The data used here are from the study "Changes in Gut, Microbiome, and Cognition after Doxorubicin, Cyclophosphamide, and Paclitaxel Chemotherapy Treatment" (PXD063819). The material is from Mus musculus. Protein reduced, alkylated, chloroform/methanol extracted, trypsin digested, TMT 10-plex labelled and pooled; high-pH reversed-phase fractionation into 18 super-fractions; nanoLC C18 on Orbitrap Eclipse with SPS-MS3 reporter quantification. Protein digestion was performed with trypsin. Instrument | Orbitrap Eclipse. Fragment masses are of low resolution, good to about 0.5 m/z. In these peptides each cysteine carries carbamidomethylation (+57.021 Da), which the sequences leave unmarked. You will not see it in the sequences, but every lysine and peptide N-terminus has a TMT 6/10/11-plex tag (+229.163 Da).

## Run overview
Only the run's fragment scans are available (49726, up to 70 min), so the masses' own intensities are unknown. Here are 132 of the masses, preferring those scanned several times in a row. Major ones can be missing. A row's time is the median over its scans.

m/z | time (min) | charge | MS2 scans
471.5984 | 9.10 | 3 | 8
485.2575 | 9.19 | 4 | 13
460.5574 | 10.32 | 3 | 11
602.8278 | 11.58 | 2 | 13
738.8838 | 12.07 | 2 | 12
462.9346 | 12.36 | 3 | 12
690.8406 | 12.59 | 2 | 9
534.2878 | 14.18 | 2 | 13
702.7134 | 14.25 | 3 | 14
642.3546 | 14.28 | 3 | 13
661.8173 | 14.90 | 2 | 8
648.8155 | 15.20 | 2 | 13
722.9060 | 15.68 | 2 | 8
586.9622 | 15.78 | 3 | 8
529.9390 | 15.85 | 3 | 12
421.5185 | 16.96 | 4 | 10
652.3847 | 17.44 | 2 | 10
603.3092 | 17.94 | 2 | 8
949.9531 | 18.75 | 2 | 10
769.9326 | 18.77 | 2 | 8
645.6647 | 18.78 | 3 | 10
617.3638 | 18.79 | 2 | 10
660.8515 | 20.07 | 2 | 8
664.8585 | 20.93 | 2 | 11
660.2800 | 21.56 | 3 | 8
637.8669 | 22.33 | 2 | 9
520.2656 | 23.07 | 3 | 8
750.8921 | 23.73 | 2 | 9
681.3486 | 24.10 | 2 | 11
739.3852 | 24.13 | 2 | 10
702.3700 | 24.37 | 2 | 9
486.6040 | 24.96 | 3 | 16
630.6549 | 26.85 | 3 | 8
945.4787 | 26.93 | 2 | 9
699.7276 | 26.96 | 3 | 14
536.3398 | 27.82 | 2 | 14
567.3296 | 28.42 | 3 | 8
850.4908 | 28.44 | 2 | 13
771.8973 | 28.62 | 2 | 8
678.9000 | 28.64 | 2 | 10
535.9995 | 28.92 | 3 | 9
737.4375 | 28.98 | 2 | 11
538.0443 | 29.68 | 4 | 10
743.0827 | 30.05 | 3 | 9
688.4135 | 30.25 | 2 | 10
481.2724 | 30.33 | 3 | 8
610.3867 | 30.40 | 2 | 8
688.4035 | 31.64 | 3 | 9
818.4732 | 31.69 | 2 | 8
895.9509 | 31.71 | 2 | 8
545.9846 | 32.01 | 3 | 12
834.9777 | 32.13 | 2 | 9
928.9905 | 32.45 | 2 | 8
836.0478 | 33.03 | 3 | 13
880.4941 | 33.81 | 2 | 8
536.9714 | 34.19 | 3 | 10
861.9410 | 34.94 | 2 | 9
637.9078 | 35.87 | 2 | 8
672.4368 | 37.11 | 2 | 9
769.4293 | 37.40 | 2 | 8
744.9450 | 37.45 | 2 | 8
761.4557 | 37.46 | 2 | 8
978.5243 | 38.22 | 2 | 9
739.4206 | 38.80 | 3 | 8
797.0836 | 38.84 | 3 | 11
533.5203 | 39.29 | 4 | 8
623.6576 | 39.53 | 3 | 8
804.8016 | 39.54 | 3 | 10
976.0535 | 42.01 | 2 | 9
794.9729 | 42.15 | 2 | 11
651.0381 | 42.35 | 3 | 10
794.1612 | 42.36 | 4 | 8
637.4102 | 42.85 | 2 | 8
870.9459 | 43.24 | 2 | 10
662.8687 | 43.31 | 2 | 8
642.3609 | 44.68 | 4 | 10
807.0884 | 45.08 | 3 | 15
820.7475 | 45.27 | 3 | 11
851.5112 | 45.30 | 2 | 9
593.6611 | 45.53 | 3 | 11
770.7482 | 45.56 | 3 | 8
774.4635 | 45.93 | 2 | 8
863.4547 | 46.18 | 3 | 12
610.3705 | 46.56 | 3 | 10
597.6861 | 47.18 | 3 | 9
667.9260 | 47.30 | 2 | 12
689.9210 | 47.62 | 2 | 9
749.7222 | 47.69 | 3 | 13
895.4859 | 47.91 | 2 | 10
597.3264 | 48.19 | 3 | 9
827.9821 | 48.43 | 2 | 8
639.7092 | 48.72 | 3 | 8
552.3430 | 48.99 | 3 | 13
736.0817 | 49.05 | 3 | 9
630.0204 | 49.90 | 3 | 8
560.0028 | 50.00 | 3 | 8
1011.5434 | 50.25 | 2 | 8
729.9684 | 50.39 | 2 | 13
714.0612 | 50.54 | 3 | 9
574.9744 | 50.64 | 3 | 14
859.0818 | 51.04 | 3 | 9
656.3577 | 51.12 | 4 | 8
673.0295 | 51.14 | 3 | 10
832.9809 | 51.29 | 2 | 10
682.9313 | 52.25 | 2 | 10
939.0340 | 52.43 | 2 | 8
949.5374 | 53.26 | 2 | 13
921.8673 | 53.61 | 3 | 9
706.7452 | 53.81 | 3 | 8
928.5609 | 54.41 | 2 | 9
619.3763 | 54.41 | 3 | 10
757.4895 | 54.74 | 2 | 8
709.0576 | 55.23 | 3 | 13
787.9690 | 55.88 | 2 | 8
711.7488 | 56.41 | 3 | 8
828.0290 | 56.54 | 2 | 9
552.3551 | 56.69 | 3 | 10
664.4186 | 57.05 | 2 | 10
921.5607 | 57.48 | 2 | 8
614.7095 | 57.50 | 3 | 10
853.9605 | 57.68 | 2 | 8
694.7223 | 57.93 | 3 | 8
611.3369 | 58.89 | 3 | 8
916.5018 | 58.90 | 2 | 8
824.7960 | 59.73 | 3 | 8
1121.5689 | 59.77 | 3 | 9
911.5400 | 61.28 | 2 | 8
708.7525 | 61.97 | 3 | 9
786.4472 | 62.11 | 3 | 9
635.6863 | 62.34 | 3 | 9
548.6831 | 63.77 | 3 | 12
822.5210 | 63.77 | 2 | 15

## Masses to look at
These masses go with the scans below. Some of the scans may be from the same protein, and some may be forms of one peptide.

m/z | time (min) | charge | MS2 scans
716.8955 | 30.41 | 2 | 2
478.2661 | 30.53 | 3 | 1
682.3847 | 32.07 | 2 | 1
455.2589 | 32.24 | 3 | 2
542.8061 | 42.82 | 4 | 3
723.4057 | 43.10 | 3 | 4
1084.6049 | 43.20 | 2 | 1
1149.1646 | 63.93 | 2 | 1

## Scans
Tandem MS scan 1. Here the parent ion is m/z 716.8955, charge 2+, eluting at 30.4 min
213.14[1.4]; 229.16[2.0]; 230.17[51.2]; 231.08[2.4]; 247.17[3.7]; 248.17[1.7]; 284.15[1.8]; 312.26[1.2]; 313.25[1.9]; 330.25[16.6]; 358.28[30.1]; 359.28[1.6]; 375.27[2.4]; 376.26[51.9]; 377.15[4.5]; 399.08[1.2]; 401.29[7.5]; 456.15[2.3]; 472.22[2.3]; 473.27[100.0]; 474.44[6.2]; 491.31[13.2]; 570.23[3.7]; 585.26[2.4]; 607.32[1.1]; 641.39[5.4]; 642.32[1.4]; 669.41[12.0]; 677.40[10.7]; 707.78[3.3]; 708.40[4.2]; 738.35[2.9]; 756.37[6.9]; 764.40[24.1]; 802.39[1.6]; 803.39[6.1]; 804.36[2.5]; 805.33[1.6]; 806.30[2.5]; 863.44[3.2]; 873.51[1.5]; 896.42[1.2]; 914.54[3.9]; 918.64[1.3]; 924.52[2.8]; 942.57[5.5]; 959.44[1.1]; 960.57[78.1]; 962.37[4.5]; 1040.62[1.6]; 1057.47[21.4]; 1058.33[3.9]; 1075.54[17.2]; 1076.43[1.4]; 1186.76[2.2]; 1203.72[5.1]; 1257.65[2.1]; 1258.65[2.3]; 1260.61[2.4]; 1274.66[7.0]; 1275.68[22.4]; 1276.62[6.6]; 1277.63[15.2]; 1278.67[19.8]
Peptide call: QDPVSWDK (confidence 99%)
Source protein: Sucrase-isomaltase, intestinal (Mgam, A0A571BF69)
Peak labels: a1 = 330.25, b1 = 358.28, y1 = 376.26, y1 isotope = 377.15, b2-NH3 = 456.15, b2 = 473.27, b2 isotope = 474.44, y2 = 491.31, b3 = 570.23, a4 = 641.39, b4 = 669.41, y3 = 677.40, b5-H2O = 738.35, b5 = 756.37, y4 = 764.40, y5 = 863.44, a6 = 914.54, b6-H2O = 924.52, y6 = 960.57, b7 = 1057.47, b7 isotope = 1058.33, y7 = 1075.54, y7 isotope = 1076.43

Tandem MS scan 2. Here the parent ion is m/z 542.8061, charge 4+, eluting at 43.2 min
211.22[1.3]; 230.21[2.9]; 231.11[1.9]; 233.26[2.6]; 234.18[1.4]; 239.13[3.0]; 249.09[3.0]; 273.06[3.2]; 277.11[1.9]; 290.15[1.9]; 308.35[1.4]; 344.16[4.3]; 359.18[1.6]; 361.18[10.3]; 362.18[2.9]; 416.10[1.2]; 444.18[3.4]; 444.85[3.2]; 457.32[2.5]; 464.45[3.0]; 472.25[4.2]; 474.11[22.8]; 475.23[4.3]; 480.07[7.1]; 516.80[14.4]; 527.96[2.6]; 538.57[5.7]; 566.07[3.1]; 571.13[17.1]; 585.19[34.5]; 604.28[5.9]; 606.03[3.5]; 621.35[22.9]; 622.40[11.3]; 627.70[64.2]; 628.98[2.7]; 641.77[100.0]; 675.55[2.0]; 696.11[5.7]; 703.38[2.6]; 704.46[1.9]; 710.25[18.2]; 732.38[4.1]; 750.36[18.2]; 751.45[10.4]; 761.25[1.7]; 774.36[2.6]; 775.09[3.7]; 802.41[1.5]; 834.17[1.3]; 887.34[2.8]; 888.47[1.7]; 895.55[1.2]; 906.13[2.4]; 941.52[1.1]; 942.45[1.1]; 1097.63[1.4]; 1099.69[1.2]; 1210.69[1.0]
Peptide call: EGSTVVRPLLHEFLADR (confidence 99%)
Source protein: Sucrase-isomaltase, intestinal (Mgam, A0A571BF69)
Peak labels: y2-NH3 = 273.06, y2 = 290.15, y3-NH3 = 344.16, b1 = 359.18, y3 = 361.18, y3 isotope = 362.18, y7++ = 444.18, y4-NH3 = 457.32, y4 = 474.11, b12+++ or y13-NH3+++ = 516.80, y15+++ or b9++ = 585.19, y10++ = 606.03, y5 = 621.35, y5 isotope = 622.40, b10++ = 641.77, b5 = 703.38, b11++ = 710.25, y6-H2O = 732.38, y6 = 750.36, y6 isotope = 751.45, b6 = 802.41, y7 = 887.34, y7 isotope = 888.47, y10 = 1210.69

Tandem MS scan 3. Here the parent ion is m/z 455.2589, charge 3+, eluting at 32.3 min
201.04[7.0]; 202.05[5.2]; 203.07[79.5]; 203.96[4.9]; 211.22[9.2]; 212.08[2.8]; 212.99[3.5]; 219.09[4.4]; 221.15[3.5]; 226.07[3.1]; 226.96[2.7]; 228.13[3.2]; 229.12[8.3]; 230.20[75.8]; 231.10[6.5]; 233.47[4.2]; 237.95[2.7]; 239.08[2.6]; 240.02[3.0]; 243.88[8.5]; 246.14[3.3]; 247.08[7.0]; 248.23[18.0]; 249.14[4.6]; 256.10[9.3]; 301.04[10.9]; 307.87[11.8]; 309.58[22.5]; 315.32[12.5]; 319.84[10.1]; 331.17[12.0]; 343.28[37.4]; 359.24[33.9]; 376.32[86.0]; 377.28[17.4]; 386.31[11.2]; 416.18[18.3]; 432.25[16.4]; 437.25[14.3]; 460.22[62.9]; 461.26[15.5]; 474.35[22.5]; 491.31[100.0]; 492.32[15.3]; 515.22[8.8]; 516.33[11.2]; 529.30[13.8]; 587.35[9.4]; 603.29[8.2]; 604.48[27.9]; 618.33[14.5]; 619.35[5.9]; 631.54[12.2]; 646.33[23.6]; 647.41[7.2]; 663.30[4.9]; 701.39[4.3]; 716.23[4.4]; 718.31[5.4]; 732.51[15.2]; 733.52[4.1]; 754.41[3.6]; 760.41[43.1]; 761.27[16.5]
Peptide call: ETWNIDK (confidence 99%)
Source protein: Sucrase-isomaltase, intestinal (Mgam, A0A571BF69)
Peak labels: y2++ = 246.14, a1 = 331.17, b1 = 359.24, y1 = 376.32, y1 isotope = 377.28, a2 = 432.25, b5++ = 437.25, b2 = 460.22, b2 isotope = 461.26, y2 = 491.31, y2 isotope = 492.32, y3-NH3 = 587.35, y3 = 604.48, a3 = 618.33, b3 = 646.33, b3 isotope = 647.41, y4-NH3 = 701.39, b4 = 760.41, b4 isotope = 761.27

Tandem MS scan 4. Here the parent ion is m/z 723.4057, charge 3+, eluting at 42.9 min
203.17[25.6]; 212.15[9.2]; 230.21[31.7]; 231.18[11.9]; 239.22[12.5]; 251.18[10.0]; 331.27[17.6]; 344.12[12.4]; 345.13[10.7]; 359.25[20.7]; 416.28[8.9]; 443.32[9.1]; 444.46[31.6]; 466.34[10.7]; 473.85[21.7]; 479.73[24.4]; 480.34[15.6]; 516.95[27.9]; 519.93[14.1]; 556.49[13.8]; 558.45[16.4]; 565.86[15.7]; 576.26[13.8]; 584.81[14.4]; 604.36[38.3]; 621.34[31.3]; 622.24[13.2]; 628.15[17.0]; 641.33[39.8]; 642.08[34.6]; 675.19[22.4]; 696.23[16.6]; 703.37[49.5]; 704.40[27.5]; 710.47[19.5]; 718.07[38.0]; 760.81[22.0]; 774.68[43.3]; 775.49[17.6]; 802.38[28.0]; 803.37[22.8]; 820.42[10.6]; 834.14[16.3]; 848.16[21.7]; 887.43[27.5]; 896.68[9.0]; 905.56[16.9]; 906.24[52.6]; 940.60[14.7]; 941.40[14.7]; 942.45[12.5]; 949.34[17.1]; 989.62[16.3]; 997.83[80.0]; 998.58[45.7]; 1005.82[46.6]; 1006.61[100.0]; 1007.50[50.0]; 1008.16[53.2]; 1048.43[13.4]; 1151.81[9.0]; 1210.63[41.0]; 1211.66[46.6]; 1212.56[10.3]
Same neutral mass as scan 2, in a different charge state and at about the same time. The peaks in common include scan 2's b1, b5, b6, b10++, y5, y7, y7++ and y10.
Peptide call: EGSTVVRPLLHEFLADR (confidence 99%)
Source protein: Sucrase-isomaltase, intestinal (Mgam, A0A571BF69)
Peak labels: a1 = 331.27, y3-NH3 = 344.12, b1 = 359.25, b2 = 416.28, y7++ = 444.46, b11+++ = 473.85, b7++ = 479.73, b9++ = 584.81, b4 or y16+++ = 604.36, y5 = 621.34, y5 isotope = 622.24, b10++ = 641.33, b5 = 703.37, b5 isotope = 704.40, b12++ = 774.68, b6 = 802.38, b13++ = 848.16, y7 = 887.43, y16++ = 905.56, b16++ = 997.83, y10 = 1210.63

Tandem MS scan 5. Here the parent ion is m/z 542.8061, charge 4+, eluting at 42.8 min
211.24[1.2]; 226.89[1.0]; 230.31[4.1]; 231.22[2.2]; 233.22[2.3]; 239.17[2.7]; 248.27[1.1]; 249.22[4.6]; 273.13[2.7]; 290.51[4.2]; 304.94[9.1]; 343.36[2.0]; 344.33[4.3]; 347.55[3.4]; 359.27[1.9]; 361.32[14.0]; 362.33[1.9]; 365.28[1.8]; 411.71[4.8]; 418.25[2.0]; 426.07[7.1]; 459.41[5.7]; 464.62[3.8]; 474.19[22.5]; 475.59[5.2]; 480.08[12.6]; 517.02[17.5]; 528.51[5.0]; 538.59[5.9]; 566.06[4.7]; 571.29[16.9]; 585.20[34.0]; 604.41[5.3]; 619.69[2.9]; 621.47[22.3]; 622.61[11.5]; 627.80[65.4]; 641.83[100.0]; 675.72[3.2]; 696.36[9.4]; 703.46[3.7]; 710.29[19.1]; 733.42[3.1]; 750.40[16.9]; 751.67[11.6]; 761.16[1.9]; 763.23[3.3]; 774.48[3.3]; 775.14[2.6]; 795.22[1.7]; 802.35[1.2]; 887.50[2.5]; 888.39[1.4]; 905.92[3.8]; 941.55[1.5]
The same precursor as scan 2 and at about the same time. Recurring here: scan 2's b5, b10++, b11++, y3, y4, y5, y6 and y7.
Peptide call: EGSTVVRPLLHEFLADR (confidence 99%)
Source protein: Sucrase-isomaltase, intestinal (Mgam, A0A571BF69)
Peak labels: y3-NH3 = 344.33, y3 = 361.32, y3 isotope = 362.33, y4 = 474.19, b7++ = 480.08, b8++ = 528.51, b9++ or y15+++ = 585.20, y5 = 621.47, y5 isotope = 622.61, b10++ = 641.83, b5 = 703.46, b11++ = 710.29, y6 = 750.40, y7 = 887.50, y7 isotope = 888.39

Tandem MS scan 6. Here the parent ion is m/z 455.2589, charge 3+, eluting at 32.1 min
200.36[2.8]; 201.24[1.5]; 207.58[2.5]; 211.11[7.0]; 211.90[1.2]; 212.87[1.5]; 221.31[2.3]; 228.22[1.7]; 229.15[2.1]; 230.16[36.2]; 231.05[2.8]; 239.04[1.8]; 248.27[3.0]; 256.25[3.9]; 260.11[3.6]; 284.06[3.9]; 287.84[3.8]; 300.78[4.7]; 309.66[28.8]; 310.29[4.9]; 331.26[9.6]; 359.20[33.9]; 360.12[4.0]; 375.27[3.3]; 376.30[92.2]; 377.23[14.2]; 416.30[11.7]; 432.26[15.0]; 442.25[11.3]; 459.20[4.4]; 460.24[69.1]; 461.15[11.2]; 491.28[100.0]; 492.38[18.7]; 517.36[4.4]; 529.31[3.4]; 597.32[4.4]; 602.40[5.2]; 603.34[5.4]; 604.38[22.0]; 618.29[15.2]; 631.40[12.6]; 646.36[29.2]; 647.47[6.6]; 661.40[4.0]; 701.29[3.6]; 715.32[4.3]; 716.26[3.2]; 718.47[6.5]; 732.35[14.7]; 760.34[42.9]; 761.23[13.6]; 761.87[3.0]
The same precursor as scan 3 and at about the same time. Recurring here: scan 3's b1, b2, b3, b4, y1, y2 and y3.
Peptide call: ETWNIDK (confidence 99%)
Source protein: Sucrase-isomaltase, intestinal (Mgam, A0A571BF69)
Peak labels: a1 = 331.26, b1 = 359.20, b1 isotope = 360.12, y1 = 376.30, y1 isotope = 377.23, a2 = 432.26, b2-H2O = 442.25, b2 = 460.24, b2 isotope = 461.15, y2 = 491.28, y2 isotope = 492.38, y3 = 604.38, a3 = 618.29, b3 = 646.36, b3 isotope = 647.47, y4 = 718.47, b4 = 760.34, b4 isotope = 761.23

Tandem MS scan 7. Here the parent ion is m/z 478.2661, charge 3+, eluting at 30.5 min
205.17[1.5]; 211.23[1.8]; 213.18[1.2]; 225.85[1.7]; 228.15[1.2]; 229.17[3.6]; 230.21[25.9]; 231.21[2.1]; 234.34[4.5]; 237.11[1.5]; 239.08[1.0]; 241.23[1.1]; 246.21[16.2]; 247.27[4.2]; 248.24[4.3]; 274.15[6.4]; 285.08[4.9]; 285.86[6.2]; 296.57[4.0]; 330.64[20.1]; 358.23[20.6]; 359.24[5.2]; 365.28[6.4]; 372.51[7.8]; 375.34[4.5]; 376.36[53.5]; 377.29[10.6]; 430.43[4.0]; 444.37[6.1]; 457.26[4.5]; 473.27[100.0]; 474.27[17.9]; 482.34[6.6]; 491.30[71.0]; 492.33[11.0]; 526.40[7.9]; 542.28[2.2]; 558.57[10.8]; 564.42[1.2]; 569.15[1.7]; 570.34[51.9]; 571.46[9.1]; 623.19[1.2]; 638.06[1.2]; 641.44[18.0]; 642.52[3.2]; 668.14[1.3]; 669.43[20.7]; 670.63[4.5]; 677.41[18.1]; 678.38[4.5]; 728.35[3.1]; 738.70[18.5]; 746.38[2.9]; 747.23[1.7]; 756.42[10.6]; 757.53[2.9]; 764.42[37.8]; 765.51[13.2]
Same neutral mass as scan 1, at another charge and at about the same time. Recurring here: scan 1's b2, b3, b4, b5, y1, y2, y3 and y4.
Peptide call: QDPVSWDK (confidence 99%)
Source protein: Sucrase-isomaltase, intestinal (Mgam, A0A571BF69)
Peak labels: y2++ = 246.21, b1 = 358.23, y1 = 376.36, y1 isotope = 377.29, b2 = 473.27, y2 = 491.30, y2 isotope = 492.33, a3 = 542.28, b3 = 570.34, b3 isotope = 571.46, b4 = 669.43, y3 = 677.41, y3 isotope = 678.38, y4-H2O = 746.38, y4-H2O isotope = 747.23, b5 = 756.42, b5 isotope = 757.53, y4 = 764.42, y4 isotope = 765.51

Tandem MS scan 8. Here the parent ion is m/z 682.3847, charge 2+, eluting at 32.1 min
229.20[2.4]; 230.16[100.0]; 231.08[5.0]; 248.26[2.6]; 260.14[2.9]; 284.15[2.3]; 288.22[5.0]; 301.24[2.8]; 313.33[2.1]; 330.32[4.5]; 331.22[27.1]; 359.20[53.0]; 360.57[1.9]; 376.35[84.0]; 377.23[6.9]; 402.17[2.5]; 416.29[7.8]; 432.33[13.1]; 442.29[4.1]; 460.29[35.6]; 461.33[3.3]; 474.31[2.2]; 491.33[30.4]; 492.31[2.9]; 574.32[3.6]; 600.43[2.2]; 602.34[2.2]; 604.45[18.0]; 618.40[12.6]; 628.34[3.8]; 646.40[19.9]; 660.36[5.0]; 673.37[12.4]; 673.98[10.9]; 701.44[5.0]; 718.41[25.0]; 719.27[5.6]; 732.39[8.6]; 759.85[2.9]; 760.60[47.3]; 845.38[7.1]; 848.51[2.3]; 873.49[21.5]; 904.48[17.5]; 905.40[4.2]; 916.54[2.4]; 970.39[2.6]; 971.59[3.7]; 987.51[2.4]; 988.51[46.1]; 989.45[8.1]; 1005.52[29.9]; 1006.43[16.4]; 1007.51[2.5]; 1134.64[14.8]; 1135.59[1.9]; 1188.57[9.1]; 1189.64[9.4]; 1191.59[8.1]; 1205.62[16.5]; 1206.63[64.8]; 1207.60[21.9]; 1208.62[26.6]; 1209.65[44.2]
The same neutral mass as scan 3, at another charge and at about the same time. Shared peaks include that scan's b1, b2, b3, b4, y1, y2 and y3.
Peptide call: ETWNIDK (confidence 99%)
Source protein: Sucrase-isomaltase, intestinal (Mgam, A0A571BF69)
Peak labels: a1 = 331.22, b1 = 359.20, y1 = 376.35, y1 isotope = 377.23, a2 = 432.33, b2-H2O = 442.29, b2 = 460.29, b2 isotope = 461.33, y2-NH3 = 474.31, y2 = 491.33, y2 isotope = 492.31, y3 = 604.45, a3 = 618.40, b3-H2O = 628.34, b3 = 646.40, prec-H2O++ = 673.37, y4-NH3 = 701.44, y4 = 718.41, y4 isotope = 719.27, a4 = 732.39, b4 = 760.60, b5 = 873.49, y5 = 904.48, y5 isotope = 905.40, b6-NH3 = 971.59, y6-H2O = 987.51, b6 = 988.51, b6 isotope = 989.45, y6 = 1005.52, y6 isotope = 1006.43

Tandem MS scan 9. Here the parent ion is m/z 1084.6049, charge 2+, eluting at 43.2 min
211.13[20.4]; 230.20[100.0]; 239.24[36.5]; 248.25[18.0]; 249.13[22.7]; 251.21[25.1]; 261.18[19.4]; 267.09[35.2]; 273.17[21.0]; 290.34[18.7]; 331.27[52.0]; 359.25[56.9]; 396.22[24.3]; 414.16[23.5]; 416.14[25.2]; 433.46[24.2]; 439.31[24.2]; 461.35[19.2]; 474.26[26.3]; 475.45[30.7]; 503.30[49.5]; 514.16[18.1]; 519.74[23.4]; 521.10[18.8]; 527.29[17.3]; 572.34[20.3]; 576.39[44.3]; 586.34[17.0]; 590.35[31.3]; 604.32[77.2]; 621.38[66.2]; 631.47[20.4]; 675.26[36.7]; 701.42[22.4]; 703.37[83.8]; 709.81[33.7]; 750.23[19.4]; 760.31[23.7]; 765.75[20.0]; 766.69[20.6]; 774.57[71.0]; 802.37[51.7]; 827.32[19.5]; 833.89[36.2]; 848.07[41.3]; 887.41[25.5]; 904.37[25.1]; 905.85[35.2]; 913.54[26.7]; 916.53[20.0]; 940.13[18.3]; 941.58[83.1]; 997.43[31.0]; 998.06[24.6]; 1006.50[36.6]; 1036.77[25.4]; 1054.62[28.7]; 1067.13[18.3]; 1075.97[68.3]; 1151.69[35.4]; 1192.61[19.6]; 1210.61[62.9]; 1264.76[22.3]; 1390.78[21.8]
Same neutral mass as scan 4, at another charge and at about the same time. Shared peaks include scan 4's b2, b5, b6, b13++, y5, y7, y10 and y16++.
Peptide call: EGSTVVRPLLHEFLADR (confidence 99%)
Source protein: Sucrase-isomaltase, intestinal (Mgam, A0A571BF69)
Peak labels: y2-NH3 = 273.17, a1 = 331.27, b1 = 359.25, b2 = 416.14, y4 = 474.26, b3 = 503.30, b4-H2O = 586.34, b4 = 604.32, y5 = 621.38, b5 = 703.37, y6 = 750.23, b6 = 802.37, b13++ = 848.07, y7 = 887.41, y16++ = 905.85, b15++ = 940.13, b7-NH3 = 941.58, prec-H2O++ = 1075.97, b9-NH3 = 1151.69, y10-H2O = 1192.61, y10 = 1210.61, b10-NH3 = 1264.76

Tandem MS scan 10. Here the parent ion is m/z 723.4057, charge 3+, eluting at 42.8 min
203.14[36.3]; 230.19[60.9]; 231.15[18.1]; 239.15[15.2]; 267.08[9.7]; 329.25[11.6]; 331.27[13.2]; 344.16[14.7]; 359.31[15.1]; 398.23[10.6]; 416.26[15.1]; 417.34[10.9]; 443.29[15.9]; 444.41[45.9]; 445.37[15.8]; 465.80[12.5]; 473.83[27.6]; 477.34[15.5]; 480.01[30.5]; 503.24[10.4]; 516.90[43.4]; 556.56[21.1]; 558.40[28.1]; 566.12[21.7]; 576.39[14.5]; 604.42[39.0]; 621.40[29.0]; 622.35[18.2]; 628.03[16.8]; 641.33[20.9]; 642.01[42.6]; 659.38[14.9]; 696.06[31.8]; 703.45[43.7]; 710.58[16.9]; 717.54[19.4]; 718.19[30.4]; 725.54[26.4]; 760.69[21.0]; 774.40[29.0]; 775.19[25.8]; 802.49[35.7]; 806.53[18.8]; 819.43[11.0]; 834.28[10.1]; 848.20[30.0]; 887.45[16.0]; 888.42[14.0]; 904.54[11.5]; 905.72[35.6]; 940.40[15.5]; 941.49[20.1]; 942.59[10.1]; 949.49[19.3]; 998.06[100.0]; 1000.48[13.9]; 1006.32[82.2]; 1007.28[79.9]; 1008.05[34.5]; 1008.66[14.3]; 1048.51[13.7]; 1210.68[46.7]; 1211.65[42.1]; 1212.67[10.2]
The same precursor as scan 4 and at about the same time. Shared peaks include scan 4's b7++, b10++, b13++, y5, y7, y7++, y10 and y16++.
Peptide call: EGSTVVRPLLHEFLADR (confidence 99%)
Source protein: Sucrase-isomaltase, intestinal (Mgam, A0A571BF69)
Peak labels: a1 = 331.27, y3-NH3 = 344.16, b1 = 359.31, b2-H2O = 398.23, b2 = 416.26, y7++ = 444.41, b7++ = 480.01, b3 = 503.24, b12+++ = 516.90, b4 or y16+++ = 604.42, y5 = 621.40, b10++ = 641.33, b5 = 703.45, prec-H2O+++ = 717.54, b6 = 802.49, b13++ = 848.20, y7 = 887.45, b14++ = 904.54, y16++ = 905.72, b15++ = 940.40, y8 = 1000.48, y10 = 1210.68, y10 isotope = 1211.65

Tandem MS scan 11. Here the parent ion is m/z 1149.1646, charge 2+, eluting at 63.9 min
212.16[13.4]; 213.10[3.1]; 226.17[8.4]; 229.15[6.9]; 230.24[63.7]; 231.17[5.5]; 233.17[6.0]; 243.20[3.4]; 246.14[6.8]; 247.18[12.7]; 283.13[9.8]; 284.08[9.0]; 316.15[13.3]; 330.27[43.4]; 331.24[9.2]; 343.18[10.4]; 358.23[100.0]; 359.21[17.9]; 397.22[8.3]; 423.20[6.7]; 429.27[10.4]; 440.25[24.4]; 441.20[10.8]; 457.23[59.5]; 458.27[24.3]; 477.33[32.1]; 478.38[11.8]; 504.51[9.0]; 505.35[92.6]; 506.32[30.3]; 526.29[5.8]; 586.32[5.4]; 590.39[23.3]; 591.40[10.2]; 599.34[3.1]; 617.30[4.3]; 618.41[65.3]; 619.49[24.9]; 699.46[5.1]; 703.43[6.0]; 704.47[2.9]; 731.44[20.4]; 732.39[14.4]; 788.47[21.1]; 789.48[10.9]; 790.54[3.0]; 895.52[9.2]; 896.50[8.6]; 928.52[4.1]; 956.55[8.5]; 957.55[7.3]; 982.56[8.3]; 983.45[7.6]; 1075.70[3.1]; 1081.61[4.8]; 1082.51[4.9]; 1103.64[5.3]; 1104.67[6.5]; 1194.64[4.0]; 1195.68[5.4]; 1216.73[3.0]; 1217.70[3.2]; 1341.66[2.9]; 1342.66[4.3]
Peptide call: QFLLGPAFLVSPVLEPNAR (confidence 99%)
Source protein: Sucrase-isomaltase, intestinal (Mgam, A0A571BF69)
Peak labels: y2-NH3 = 229.15, y2 = 246.14, a1 = 330.27, y3-NH3 = 343.18, b1 = 358.23, b1 isotope = 359.21, y4-NH3 = 440.25, y4 = 457.23, y4 isotope = 458.27, a2 = 477.33, b2 = 505.35, b2 isotope = 506.32, y5 = 586.32, a3 = 590.39, b3 = 618.41, b3 isotope = 619.49, y6 = 699.46, a4 = 703.43, b4 = 731.44, b5 = 788.47, b5 isotope = 789.48, y8 = 895.52, a7 = 928.52, b7 = 956.55, y9 = 982.56, a8 = 1075.70, y10 = 1081.61, b8 = 1103.64, y11 = 1194.64, b9 = 1216.73, y12 = 1341.66

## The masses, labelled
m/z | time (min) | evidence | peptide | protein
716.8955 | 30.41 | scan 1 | QDPVSWDK | Mgam
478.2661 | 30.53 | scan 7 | QDPVSWDK | Mgam
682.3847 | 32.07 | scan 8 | ETWNIDK | Mgam
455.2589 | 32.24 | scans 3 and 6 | ETWNIDK | Mgam
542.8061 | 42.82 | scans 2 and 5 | EGSTVVRPLLHEFLADR | Mgam
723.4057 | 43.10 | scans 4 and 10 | EGSTVVRPLLHEFLADR | Mgam
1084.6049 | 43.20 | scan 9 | EGSTVVRPLLHEFLADR | Mgam
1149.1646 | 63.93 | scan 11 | QFLLGPAFLVSPVLEPNAR | Mgam

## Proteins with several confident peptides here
- Scans 1, 2, 3, 4, 5, 6, 7, 8, 9, 10 and 11: 4 peptides of Sucrase-isomaltase, intestinal (Mgam, A0A571BF69). These scans cover residues 1566-1573 and 1603-1645 of its 3616 residues.